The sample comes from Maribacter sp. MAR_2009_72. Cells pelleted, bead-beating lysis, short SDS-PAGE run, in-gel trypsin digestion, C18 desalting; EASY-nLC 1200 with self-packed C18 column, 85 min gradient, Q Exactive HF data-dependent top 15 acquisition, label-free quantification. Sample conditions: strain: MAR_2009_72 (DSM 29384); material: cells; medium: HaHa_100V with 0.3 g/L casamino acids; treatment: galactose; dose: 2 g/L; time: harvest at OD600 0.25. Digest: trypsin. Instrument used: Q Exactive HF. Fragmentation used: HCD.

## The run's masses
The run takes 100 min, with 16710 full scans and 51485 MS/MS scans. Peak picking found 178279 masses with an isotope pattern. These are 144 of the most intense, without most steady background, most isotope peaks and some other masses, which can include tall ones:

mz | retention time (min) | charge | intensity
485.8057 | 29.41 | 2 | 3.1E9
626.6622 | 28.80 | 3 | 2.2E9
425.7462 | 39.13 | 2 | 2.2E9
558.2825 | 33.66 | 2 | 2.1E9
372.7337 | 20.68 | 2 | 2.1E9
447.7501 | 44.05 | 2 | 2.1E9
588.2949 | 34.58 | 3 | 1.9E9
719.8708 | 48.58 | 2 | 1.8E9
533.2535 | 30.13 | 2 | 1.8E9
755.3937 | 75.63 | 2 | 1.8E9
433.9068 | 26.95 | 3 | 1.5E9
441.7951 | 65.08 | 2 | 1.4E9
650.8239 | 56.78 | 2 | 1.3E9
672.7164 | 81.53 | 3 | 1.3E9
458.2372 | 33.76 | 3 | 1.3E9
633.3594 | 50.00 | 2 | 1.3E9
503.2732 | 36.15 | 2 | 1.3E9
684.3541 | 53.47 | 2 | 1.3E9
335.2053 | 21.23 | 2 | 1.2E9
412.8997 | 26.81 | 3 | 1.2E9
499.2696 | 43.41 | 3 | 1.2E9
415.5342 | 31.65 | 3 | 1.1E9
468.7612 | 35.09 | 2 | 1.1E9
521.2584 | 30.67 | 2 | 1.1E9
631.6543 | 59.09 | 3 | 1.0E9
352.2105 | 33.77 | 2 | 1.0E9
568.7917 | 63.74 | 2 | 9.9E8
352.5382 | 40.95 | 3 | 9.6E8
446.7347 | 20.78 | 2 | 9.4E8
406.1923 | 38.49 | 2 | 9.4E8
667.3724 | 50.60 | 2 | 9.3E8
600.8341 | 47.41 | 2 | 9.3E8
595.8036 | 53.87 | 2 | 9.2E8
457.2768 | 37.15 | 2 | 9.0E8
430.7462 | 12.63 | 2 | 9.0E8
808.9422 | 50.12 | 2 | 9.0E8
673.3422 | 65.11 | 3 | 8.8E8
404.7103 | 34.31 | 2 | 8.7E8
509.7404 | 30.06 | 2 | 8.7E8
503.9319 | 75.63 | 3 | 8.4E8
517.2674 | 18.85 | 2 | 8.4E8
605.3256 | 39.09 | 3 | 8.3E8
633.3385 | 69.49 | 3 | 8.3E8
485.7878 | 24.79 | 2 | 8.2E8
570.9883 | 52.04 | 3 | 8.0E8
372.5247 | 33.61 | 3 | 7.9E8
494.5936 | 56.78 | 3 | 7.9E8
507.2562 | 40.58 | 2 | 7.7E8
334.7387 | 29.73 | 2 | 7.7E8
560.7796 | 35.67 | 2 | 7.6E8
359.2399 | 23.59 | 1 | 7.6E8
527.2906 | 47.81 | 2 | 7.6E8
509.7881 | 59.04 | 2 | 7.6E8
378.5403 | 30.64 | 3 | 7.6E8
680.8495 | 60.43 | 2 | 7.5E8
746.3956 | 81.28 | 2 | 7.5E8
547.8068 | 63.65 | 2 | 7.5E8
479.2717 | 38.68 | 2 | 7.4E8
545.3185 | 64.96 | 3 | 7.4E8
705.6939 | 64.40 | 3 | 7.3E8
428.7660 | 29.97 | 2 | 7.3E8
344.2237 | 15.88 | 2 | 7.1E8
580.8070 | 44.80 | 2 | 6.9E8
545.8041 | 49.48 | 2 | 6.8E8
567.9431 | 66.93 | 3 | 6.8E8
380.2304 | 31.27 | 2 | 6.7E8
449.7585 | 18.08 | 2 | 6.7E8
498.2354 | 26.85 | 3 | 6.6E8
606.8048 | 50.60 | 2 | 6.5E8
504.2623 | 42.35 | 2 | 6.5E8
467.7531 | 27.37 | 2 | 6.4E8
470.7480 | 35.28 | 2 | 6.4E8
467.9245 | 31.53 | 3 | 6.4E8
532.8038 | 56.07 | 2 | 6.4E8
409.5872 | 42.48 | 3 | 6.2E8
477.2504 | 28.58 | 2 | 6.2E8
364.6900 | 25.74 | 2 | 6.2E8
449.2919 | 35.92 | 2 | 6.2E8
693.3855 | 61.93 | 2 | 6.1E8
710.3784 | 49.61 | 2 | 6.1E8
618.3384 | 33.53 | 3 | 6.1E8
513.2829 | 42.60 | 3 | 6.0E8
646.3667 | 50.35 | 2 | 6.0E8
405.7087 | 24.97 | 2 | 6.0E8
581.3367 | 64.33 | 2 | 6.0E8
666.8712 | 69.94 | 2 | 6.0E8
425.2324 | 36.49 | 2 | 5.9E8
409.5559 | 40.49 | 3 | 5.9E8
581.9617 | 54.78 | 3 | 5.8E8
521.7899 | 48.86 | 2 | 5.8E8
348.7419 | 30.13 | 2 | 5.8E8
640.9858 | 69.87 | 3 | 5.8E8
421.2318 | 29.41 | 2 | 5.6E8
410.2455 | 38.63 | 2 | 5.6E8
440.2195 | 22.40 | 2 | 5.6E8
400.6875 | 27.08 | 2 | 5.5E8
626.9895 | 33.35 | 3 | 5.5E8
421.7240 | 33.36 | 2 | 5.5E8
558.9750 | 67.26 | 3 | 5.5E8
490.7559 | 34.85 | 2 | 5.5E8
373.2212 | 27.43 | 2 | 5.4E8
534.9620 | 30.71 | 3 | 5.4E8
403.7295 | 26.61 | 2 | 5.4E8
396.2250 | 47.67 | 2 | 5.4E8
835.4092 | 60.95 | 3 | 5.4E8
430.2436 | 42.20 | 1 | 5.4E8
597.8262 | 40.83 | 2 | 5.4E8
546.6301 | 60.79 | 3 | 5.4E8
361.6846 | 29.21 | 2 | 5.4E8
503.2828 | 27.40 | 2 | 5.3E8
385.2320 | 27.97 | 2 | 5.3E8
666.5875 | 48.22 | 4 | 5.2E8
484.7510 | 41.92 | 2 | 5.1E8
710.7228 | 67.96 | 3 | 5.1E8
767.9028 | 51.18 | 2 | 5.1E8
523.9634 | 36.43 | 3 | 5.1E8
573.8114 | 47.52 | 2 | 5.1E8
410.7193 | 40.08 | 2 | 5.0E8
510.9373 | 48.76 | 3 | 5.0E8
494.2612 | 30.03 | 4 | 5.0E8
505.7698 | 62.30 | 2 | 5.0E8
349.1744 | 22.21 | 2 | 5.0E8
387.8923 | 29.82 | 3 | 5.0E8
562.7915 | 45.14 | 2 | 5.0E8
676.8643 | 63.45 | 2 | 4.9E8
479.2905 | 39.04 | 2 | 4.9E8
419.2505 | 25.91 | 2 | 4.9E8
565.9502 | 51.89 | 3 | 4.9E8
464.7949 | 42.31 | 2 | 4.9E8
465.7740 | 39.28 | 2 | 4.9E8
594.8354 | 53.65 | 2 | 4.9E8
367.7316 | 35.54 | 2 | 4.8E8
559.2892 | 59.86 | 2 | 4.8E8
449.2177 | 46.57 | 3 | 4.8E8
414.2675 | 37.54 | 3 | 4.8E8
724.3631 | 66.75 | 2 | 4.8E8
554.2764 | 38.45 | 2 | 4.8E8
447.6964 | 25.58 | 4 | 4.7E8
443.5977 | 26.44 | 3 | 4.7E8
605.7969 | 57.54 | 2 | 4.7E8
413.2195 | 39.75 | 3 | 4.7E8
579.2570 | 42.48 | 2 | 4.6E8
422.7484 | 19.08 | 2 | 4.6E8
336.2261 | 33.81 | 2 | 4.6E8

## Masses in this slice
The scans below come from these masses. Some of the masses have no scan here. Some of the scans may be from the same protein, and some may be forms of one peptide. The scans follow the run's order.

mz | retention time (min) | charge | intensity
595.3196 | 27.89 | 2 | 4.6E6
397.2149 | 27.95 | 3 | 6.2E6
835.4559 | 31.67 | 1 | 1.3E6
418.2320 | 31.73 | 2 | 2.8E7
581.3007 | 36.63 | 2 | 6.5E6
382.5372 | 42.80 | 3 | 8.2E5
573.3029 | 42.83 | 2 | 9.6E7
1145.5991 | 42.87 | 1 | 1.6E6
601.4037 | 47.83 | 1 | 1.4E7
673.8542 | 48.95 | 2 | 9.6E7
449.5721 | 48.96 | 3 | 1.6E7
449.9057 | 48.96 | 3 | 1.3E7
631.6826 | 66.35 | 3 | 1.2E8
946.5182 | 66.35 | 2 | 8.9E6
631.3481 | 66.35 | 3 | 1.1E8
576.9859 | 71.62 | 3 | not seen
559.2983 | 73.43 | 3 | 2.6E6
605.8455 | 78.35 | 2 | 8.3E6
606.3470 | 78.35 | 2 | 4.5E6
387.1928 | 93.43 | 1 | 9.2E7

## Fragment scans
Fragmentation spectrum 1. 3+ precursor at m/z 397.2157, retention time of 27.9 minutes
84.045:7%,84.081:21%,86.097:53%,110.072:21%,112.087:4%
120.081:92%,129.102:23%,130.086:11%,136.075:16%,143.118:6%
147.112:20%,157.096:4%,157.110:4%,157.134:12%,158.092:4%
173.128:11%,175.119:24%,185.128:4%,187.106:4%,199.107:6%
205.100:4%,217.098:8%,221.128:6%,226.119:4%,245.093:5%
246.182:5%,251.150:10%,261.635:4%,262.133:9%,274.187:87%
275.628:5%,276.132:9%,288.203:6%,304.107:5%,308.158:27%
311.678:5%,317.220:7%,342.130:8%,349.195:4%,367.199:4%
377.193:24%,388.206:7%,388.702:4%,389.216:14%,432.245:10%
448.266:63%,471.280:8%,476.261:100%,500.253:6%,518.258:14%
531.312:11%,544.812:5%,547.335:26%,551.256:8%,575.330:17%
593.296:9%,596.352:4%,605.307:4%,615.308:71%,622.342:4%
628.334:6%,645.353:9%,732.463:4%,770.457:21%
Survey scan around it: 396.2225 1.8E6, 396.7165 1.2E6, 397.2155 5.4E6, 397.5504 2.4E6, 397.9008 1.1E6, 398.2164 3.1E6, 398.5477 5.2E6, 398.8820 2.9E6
Peak assignments: 84.045 [E-H2O immonium], 112.087 [R-NH3 immonium], 136.075 [Y immonium], 157.110 [y1-H2O], 158.092 [y1-NH3], 175.119 [y1], 274.187 [y2], 308.158 [y5^2], 342.130 [PED internal], 349.195 [a3], 377.193 [b3], 389.216 [y3], 448.266 [a4], 476.261 [b4], 518.258 [y4], 547.335 [a5], 575.330 [b5], 615.308 [y5]
Shortlist:
* RGYVVPEDVR - 99%
Protein: MoxR-like ATPase (SAMN05192540_0954, A0A1H4KIN3, Maribacter dokdonensis)

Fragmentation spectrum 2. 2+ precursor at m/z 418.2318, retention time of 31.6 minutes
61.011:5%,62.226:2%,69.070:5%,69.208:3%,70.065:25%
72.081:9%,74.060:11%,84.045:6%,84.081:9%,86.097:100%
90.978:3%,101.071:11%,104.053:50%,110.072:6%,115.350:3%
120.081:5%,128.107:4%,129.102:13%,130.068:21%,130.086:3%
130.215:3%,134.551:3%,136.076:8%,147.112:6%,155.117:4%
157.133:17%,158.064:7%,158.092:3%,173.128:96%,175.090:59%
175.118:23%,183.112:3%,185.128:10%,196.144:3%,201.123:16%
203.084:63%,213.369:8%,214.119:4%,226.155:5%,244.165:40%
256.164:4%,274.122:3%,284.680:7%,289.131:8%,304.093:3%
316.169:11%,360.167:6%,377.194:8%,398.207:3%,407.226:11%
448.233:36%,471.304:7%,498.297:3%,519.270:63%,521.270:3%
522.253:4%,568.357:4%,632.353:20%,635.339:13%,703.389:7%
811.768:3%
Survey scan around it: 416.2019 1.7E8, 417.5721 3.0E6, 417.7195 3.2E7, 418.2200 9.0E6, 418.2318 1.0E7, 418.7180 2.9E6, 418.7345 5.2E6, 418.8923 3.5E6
Peak assignments: 70.065 [P immonium], 72.081 [V immonium], 74.060 [a1], 84.081 [K-NH3 immonium], 86.097 [L/I immonium], 129.102 [y1-H2O], 130.086 [y1-NH3], 136.076 [Y immonium], 147.112 [y1], 173.128 [a2], 183.112 [b2-H2O], 201.123 [b2], 226.155 [y2-H2O], 244.165 [y2], 407.226 [y3], 522.253 [y4], 635.339 [y5]
Shortlist:
* TVIDYPK - 99%
Protein: MoxR-like ATPase (SAMN05192540_0954, A0A1H4KIN3, Maribacter dokdonensis)
Looks chimeric with: MAIAAAMR/2 at m/z 417.72, with 175.118 [y1], 203.084 [b2], 316.169 [b3], 377.194 [y3], 448.233 [y4], 519.270 [y5], 632.353 [y6], 703.389 [y7]

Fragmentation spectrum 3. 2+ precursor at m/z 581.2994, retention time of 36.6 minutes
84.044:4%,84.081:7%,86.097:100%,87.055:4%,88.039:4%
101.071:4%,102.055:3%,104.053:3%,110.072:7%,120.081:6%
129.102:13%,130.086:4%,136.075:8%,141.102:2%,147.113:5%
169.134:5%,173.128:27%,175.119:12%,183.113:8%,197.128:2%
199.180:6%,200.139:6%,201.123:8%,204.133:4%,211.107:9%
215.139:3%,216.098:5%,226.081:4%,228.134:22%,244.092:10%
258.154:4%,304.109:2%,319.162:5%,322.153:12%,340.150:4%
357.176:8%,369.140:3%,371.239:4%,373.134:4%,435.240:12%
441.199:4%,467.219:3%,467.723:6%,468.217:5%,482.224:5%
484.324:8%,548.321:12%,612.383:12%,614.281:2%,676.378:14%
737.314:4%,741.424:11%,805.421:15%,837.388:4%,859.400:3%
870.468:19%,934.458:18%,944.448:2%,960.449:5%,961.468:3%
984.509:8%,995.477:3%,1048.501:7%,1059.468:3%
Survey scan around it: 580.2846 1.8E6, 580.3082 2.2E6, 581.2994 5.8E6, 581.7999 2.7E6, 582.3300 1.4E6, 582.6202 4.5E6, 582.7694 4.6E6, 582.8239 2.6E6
Peak assignments: 84.044 [E-H2O immonium], 86.097 [L/I immonium], 87.055 [N immonium], 101.071 [Q immonium], 102.055 [E immonium], 104.053 [M immonium], 175.119 [y1], 200.139 [a2], 211.107 [b2-NH3], 216.098 [NE-CO internal], 226.081 [NE-H2O internal], 228.134 [b2], 244.092 [NE internal], 258.154 [y2-CH4SO], 322.153 [y2], 340.150 [b3-NH3], 357.176 [b3], 371.239 [y3-CH4SO], 373.134 [NEE internal], 435.240 [y3], 484.324 [y4-CH4SO], 548.321 [y4], 612.383 [y5-CH4SO], 614.281 [b5], 676.378 [y5], 741.424 [y6-CH4SO], 805.421 [y6], 870.468 [y7-CH4SO], 934.458 [y7], 984.509 [y8-CH4SO], 1048.501 [y8]
Shortlist:
* INEEQLIM[Oxidation]R - 99%
Protein: MoxR-like ATPase (SAMN05192540_0954, A0A1H4KIN3, Maribacter dokdonensis)

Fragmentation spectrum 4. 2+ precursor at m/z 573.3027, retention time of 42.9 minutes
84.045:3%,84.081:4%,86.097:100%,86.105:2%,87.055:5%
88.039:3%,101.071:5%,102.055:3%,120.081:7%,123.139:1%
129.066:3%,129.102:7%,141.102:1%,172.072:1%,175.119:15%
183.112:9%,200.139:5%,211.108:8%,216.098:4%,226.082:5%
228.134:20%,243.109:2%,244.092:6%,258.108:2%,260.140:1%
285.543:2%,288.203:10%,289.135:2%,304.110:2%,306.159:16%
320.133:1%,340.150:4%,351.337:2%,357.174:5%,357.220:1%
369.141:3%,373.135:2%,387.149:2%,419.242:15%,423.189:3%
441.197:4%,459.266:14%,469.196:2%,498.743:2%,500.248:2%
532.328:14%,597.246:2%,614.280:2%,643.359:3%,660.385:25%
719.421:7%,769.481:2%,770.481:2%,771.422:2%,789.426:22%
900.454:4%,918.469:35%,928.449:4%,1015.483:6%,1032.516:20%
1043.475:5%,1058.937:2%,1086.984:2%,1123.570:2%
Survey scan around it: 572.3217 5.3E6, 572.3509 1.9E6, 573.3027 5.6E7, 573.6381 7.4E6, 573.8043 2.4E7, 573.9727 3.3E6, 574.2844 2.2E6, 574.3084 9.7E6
Compared with scan 3, this peptide measures about 15.99 Da lighter. Shared peaks include that scan's b2, b3, b5 and y1. Moved by the same mass: that scan's y2 to 306.159, y3 to 419.242, y4 to 532.328, y5 to 660.385, y6 to 789.426.
Peak assignments: 84.045 [E-H2O immonium], 86.097 [L/I immonium], 87.055 [N immonium], 101.071 [Q immonium], 102.055 [E immonium], 175.119 [y1], 200.139 [a2], 211.108 [b2-NH3], 216.098 [NE-CO internal], 226.082 [NE-H2O internal], 228.134 [b2], 244.092 [NE internal], 258.108 [EQ internal], 289.135 [y2-NH3], 306.159 [y2], 340.150 [b3-NH3], 357.174 [b3], 369.141 [EEQ-H2O internal], 373.135 [NEE internal], 387.149 [EEQ internal], 419.242 [y3], 469.196 [b4-NH3], 532.328 [y4], 597.246 [b5-NH3], 614.280 [b5], 643.359 [y5-NH3], 660.385 [y5], 771.422 [y6-H2O], 789.426 [y6], 900.454 [y7-H2O], 918.469 [y7], 1015.483 [y8-NH3], 1032.516 [y8]
Shortlist:
* INEEQLIMR - 99%
Protein: MoxR-like ATPase (SAMN05192540_0954, A0A1H4KIN3, Maribacter dokdonensis)

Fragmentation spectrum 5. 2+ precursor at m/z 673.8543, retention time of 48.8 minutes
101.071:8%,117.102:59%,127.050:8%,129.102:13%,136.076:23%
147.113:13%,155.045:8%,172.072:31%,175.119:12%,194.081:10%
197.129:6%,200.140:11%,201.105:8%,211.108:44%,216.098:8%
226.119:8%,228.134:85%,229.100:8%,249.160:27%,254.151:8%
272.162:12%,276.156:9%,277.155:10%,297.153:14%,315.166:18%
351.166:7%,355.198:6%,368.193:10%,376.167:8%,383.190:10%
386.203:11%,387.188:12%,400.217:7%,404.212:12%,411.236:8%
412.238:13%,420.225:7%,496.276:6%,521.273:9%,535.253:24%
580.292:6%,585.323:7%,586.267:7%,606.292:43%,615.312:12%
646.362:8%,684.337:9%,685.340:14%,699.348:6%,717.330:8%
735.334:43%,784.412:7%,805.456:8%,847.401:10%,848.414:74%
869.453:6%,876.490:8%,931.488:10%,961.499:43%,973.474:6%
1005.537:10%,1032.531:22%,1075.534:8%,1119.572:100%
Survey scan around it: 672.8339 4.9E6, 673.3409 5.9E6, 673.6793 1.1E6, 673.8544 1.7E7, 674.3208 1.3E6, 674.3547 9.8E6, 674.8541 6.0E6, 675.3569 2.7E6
Peak assignments: 101.071 [Q immonium], 129.102 [y1-H2O], 147.113 [y1], 200.140 [a2], 211.108 [b2-NH3], 216.098 [QS internal], 228.134 [b2], 254.151 [SAL-H2O internal], 272.162 [SAL internal], 276.156 [y2], 297.153 [b3-H2O], 315.166 [b3], 368.193 [b4-H2O], 386.203 [b4], 387.188 [y3-NH3], 400.217 [QSAL internal], 404.212 [y3], 535.253 [y4], 606.292 [y5], 615.312 [y11-H2O^2], 717.330 [y6-H2O], 735.334 [y6], 848.414 [y7], 961.499 [y8], 1032.531 [y9], 1119.572 [y10]
Shortlist:
* VQSALLEAMQEK - 99%
Protein: MoxR-like ATPase (SAMN05192540_0954, A0A1H4KIN3, Maribacter dokdonensis)

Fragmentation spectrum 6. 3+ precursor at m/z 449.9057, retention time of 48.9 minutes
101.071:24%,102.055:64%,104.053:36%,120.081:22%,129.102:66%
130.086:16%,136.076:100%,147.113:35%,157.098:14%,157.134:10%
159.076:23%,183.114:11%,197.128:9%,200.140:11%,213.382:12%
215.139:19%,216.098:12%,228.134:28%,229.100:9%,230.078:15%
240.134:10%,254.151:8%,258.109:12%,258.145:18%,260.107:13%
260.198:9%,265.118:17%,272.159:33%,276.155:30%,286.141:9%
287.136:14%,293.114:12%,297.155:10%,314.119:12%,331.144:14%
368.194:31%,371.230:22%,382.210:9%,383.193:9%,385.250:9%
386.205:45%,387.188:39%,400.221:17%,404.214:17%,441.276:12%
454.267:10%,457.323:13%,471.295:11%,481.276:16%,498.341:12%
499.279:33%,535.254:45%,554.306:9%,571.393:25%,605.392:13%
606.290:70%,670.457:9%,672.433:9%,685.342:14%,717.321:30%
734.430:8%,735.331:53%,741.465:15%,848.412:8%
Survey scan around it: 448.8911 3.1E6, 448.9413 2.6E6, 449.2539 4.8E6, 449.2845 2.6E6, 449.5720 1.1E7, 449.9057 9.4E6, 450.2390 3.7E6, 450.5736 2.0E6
Peak assignments: 101.071 [Q immonium], 102.055 [E immonium], 104.053 [M immonium], 129.102 [y1-H2O], 130.086 [y1-NH3], 147.113 [y1], 159.076 [SA internal], 200.140 [a2], 216.098 [QS internal], 228.134 [b2], 254.151 [SAL-H2O internal], 258.109 [QE internal], 258.145 [y2-H2O], 260.107 [MQ internal], 272.159 [SAL internal], 276.155 [y2], 287.136 [QSA internal], 297.155 [b3-H2O], 331.144 [AMQ internal], 368.194 [b4-H2O], 386.205 [b4], 387.188 [y3-NH3], 400.221 [QSAL internal], 404.214 [y3], 481.276 [b5-H2O], 535.254 [y4], 606.290 [y5], 717.321 [y6-H2O], 735.331 [y6], 848.412 [y7]
Shortlist:
* VQSALLEAMQEK with an M+1 precursor - 99%
Protein: MoxR-like ATPase (SAMN05192540_0954, A0A1H4KIN3, Maribacter dokdonensis)

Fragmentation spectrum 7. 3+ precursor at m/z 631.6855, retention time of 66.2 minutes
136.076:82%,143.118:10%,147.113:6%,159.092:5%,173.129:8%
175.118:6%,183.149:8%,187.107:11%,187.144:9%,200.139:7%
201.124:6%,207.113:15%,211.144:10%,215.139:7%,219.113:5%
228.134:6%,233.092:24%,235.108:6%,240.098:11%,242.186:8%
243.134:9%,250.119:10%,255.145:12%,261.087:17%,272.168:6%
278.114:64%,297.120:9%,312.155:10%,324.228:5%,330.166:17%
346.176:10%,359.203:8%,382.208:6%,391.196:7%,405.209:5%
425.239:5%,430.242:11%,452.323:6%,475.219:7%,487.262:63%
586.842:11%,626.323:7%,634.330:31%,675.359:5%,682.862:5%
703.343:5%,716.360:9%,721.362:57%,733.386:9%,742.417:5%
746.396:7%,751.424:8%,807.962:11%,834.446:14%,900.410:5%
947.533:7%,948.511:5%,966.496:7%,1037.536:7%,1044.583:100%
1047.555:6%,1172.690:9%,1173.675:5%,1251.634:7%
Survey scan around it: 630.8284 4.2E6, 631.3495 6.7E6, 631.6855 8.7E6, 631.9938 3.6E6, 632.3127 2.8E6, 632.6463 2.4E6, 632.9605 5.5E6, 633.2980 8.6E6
Peak assignments: 136.076 [Y immonium], 173.129 [SL-CO internal], 175.118 [y1], 183.149 [PL-CO internal], 200.139 [NL-CO internal], 201.124 [SL internal], 207.113 [y4-NH3^2], 211.144 [PL internal], 215.139 [LE-CO internal], 228.134 [NL internal], 235.108 [SF internal], 242.186 [LK internal], 243.134 [LE internal], 250.119 [a2], 255.145 [y2-NH3], 261.087 [b2-NH3], 278.114 [b2], 312.155 [LES-H2O internal], 324.228 [PLI internal], 330.166 [LES internal], 359.203 [y3], 391.196 [b3], 430.242 [y4], 452.323 [LKPL internal], 487.262 [y5], 586.842 [y11^2], 634.330 [y6], 721.362 [y7], 742.417 [y14-H2O^2], 751.424 [y14^2], 807.962 [y15^2], 834.446 [y8], 947.533 [y9], 1044.583 [y10]
Shortlist:
* YNLESLKPLISFGASPR with an M+1 precursor - 99%
Protein: MoxR-like ATPase (SAMN05192540_0954, A0A1H4KIN3, Maribacter dokdonensis)

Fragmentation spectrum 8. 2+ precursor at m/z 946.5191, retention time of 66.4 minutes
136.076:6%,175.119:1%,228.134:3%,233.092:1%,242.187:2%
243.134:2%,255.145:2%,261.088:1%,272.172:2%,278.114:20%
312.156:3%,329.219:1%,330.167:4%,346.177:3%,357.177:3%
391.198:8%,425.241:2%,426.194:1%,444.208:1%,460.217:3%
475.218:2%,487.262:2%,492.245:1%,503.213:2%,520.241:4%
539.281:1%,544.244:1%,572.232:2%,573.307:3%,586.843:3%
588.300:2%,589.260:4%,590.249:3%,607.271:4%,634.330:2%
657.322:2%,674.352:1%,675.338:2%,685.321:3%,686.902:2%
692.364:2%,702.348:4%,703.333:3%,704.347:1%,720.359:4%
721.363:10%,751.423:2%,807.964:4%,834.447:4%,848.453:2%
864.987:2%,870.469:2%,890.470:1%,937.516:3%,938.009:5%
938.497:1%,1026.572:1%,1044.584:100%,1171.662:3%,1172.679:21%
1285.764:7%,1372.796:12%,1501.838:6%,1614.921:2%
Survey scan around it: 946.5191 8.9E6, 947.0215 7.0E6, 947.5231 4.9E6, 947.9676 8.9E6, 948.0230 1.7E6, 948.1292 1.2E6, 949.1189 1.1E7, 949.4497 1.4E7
Peak assignments: 136.076 [Y immonium], 175.119 [y1], 228.134 [NL internal], 242.187 [LK internal], 243.134 [LE internal], 255.145 [y2-NH3], 261.088 [b2-NH3], 272.172 [y2], 278.114 [b2], 312.156 [LES-H2O internal], 329.219 [SLK internal], 330.167 [LES internal], 357.177 [NLE internal], 391.198 [b3], 444.208 [NLES internal], 487.262 [y5], 492.245 [a4], 503.213 [b4-NH3], 520.241 [b4], 586.843 [y11^2], 589.260 [b5-H2O], 590.249 [b5-NH3], 607.271 [b5], 634.330 [y6], 686.902 [y13^2], 692.364 [a6], 702.348 [b6-H2O], 703.333 [b6-NH3], 720.359 [b6], 721.363 [y7], 751.423 [y14^2], 807.964 [y15^2], 834.447 [y8], 848.453 [b7], 864.987 [y16^2], 937.516 [parent-H2O^2], 938.009 [parent-NH3^2], 1026.572 [y10-H2O], 1044.584 [y10], 1171.662 [b10], 1172.679 [y11], 1285.764 [y12], 1372.796 [y13], 1501.838 [y14], 1614.921 [y15]
Shortlist:
* YNLESLKPLISFGASPR - 99%
Protein: MoxR-like ATPase (SAMN05192540_0954, A0A1H4KIN3, Maribacter dokdonensis)

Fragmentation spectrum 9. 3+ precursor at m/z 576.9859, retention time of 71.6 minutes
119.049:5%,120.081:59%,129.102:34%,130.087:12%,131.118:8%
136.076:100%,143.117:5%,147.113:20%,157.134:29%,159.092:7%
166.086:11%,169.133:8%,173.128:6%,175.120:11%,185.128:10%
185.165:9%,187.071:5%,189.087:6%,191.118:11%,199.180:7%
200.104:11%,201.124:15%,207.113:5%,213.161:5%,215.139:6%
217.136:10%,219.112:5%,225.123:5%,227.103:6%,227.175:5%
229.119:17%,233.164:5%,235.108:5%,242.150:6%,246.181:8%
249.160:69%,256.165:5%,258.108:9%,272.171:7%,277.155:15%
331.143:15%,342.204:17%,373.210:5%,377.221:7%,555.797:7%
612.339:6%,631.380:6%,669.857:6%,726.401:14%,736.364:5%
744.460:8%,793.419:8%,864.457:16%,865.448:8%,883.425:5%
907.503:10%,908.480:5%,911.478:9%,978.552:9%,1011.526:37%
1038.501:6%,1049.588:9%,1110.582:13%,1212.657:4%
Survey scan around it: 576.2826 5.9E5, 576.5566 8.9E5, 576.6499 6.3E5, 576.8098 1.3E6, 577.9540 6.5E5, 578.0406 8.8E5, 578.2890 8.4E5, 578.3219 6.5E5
Peak assignments: 120.081 [F immonium], 129.102 [y1-H2O], 130.087 [y1-NH3], 136.076 [Y immonium], 147.113 [y1], 185.165 [IV-CO internal], 191.118 [FA-CO internal], 199.180 [IL-CO internal], 201.124 [LD-CO internal], 213.161 [IV internal], 219.112 [FA internal], 227.103 [PE internal], 227.175 [IL internal], 229.119 [LD internal], 249.160 [a2], 277.155 [b2], 342.204 [ILD internal], 373.210 [y3], 555.797 [y9^2], 612.339 [y10^2], 669.857 [y11^2], 726.401 [y12^2], 793.419 [y6], 864.457 [y7], 1011.526 [y8], 1110.582 [y9]
Shortlist:
* YILDIVFATRYPEK with an M+1 precursor - 70%
* YILDLVFATRYPEK with an M+1 precursor - 30%
Protein: MoxR-like ATPase (SAMN05192540_0954, A0A1H4KIN3, Maribacter dokdonensis)

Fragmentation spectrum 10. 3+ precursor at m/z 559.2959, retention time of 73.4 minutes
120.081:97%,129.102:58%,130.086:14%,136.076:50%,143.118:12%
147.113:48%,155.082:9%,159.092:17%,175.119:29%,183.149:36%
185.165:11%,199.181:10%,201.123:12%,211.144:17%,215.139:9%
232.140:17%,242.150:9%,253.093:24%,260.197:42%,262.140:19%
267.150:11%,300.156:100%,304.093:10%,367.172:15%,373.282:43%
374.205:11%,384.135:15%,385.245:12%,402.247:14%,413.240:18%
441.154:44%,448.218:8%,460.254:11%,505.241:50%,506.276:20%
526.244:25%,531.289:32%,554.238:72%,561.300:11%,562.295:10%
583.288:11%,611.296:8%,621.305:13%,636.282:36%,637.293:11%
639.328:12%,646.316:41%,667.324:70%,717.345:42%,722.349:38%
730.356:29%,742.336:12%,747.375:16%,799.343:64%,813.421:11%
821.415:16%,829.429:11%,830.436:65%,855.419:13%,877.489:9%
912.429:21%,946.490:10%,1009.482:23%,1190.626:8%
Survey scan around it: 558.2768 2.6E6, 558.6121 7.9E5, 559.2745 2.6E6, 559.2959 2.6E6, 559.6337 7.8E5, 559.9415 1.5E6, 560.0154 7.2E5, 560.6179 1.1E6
Peak assignments: 120.081 [F immonium], 155.082 [b2], 175.119 [y1], 300.156 [LAD internal], 402.247 [y3], 531.289 [y4], 583.288 [b6-NH3], 646.316 [y5], 730.356 [b7-NH3], 747.375 [b7], 829.429 [b8-NH3], 830.436 [y7], 1190.626 [y10]
Shortlist:
* GPIFANFVLADEINR - 99%
Protein: MoxR-like ATPase (SAMN05192540_0954, A0A1H4KIN3, Maribacter dokdonensis)
Looks chimeric with: DHMGIIPLYMGWDK/3 at m/z 559.27, with 147.113 [y1], 253.093 [b2], 262.140 [y2], 384.135 [b3], 441.154 [b4], 448.218 [y3], 505.241 [y4], 554.238 [b5], 636.282 [y5], 667.324 [b6], 799.343 [y6], 912.429 [y7], 1009.482 [y8]

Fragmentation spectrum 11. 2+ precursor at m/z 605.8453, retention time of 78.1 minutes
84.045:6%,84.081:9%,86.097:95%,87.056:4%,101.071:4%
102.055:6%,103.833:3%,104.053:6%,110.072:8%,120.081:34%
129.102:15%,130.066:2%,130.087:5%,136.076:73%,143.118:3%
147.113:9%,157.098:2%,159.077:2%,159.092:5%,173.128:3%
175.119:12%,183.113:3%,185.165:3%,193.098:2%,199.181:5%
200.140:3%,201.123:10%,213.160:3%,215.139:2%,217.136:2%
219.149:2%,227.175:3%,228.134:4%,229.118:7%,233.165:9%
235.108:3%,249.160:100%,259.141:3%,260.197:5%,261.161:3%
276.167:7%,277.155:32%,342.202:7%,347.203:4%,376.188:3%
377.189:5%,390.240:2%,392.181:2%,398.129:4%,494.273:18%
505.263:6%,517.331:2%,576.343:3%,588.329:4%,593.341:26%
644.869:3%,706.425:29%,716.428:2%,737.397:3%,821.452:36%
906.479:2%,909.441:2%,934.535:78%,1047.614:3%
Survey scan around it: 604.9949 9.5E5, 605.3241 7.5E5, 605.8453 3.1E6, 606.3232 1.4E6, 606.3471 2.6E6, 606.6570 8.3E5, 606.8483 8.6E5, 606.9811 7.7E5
Peak assignments: 86.097 [L/I immonium], 120.081 [F immonium], 136.076 [Y immonium], 175.119 [y1], 185.165 [LV-CO internal], 199.181 [IL-CO internal], 201.123 [LD-CO internal], 213.160 [LV internal], 227.175 [IL internal], 229.118 [LD internal], 249.160 [a2], 259.141 [b2-H2O], 276.167 [y2], 277.155 [b2], 342.202 [ILD internal], 347.203 [y3], 390.240 [b3], 494.273 [y4], 505.263 [b4], 593.341 [y5], 706.425 [y6], 821.452 [y7], 934.535 [y8], 1047.614 [y9]
Shortlist:
* YILDLVFATR - 50%
* YILDIVFATR - 50%
Protein: MoxR-like ATPase (SAMN05192540_0954, A0A1H4KIN3, Maribacter dokdonensis)

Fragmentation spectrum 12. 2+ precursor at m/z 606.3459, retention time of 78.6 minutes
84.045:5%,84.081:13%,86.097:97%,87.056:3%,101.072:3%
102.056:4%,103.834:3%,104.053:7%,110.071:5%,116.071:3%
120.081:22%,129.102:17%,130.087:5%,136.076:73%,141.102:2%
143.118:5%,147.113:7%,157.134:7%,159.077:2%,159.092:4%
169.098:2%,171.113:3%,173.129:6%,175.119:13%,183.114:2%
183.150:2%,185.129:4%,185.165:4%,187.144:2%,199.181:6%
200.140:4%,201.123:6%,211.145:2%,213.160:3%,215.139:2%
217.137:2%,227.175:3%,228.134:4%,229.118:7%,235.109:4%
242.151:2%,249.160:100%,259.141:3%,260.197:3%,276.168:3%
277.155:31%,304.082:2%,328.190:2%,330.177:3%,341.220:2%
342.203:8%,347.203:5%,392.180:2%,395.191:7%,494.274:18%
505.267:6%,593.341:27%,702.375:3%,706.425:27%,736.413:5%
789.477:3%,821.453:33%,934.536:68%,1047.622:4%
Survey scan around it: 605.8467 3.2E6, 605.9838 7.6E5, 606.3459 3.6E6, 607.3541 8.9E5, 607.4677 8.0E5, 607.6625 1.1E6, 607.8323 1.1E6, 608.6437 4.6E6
Peak assignments: 86.097 [L/I immonium], 120.081 [F immonium], 136.076 [Y immonium], 175.119 [y1], 185.165 [IV-CO internal], 199.181 [IL-CO internal], 201.123 [LD-CO internal], 213.160 [IV internal], 227.175 [IL internal], 229.118 [LD internal], 249.160 [a2], 259.141 [b2-H2O], 276.168 [y2], 277.155 [b2], 328.190 [DIV internal], 330.177 [y3-NH3], 342.203 [ILD internal], 347.203 [y3], 494.274 [y4], 505.267 [b4], 593.341 [y5], 706.425 [y6], 821.453 [y7], 934.536 [y8], 1047.622 [y9]
Shortlist:
* YILDIVFATR with an M+1 precursor - 70%
* YILDLVFATR with an M+1 precursor - 30%
Protein: MoxR-like ATPase (SAMN05192540_0954, A0A1H4KIN3, Maribacter dokdonensis)

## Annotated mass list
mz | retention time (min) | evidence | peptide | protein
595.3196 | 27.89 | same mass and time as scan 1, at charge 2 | RGYVVPEDVR | MoxR-like ATPase (A0A1H4KIN3)
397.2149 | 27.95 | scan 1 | RGYVVPEDVR | MoxR-like ATPase (A0A1H4KIN3)
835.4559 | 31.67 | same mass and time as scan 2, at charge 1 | TVIDYPK | MoxR-like ATPase (A0A1H4KIN3)
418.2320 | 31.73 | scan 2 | TVIDYPK | MoxR-like ATPase (A0A1H4KIN3)
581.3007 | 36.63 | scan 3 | INEEQLIM[Oxidation]R | MoxR-like ATPase (A0A1H4KIN3)
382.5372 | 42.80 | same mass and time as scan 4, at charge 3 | INEEQLIMR | MoxR-like ATPase (A0A1H4KIN3)
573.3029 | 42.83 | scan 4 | INEEQLIMR | MoxR-like ATPase (A0A1H4KIN3)
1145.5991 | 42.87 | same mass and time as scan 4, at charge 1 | INEEQLIMR | MoxR-like ATPase (A0A1H4KIN3)
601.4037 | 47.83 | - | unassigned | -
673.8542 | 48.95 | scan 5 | VQSALLEAMQEK | MoxR-like ATPase (A0A1H4KIN3)
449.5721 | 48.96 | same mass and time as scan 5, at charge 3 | VQSALLEAMQEK | MoxR-like ATPase (A0A1H4KIN3)
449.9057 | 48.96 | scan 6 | VQSALLEAMQEK with an M+1 precursor | MoxR-like ATPase (A0A1H4KIN3)
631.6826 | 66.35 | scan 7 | YNLESLKPLISFGASPR with an M+1 precursor | MoxR-like ATPase (A0A1H4KIN3)
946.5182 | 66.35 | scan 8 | YNLESLKPLISFGASPR | MoxR-like ATPase (A0A1H4KIN3)
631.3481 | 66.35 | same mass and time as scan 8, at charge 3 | YNLESLKPLISFGASPR | MoxR-like ATPase (A0A1H4KIN3)
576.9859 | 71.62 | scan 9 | YILDIVFATRYPEK with an M+1 precursor (I or L uncertain) | MoxR-like ATPase (A0A1H4KIN3)
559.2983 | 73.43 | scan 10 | GPIFANFVLADEINR | MoxR-like ATPase (A0A1H4KIN3)
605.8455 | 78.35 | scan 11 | YILDLVFATR (I or L uncertain) | MoxR-like ATPase (A0A1H4KIN3)
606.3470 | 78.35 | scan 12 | YILDIVFATR with an M+1 precursor (I or L uncertain) | MoxR-like ATPase (A0A1H4KIN3)
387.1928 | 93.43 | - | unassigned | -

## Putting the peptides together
- Scans 1, 2, 3, 4, 5, 6, 7, 8, 9, 10, 11 and 12: 9 peptides of MoxR-like ATPase (SAMN05192540_0954, A0A1H4KIN3, Maribacter dokdonensis). These scans cover residues 111-125, 130-141, 185-200, 238-268 and 286-295 of its 333 residues.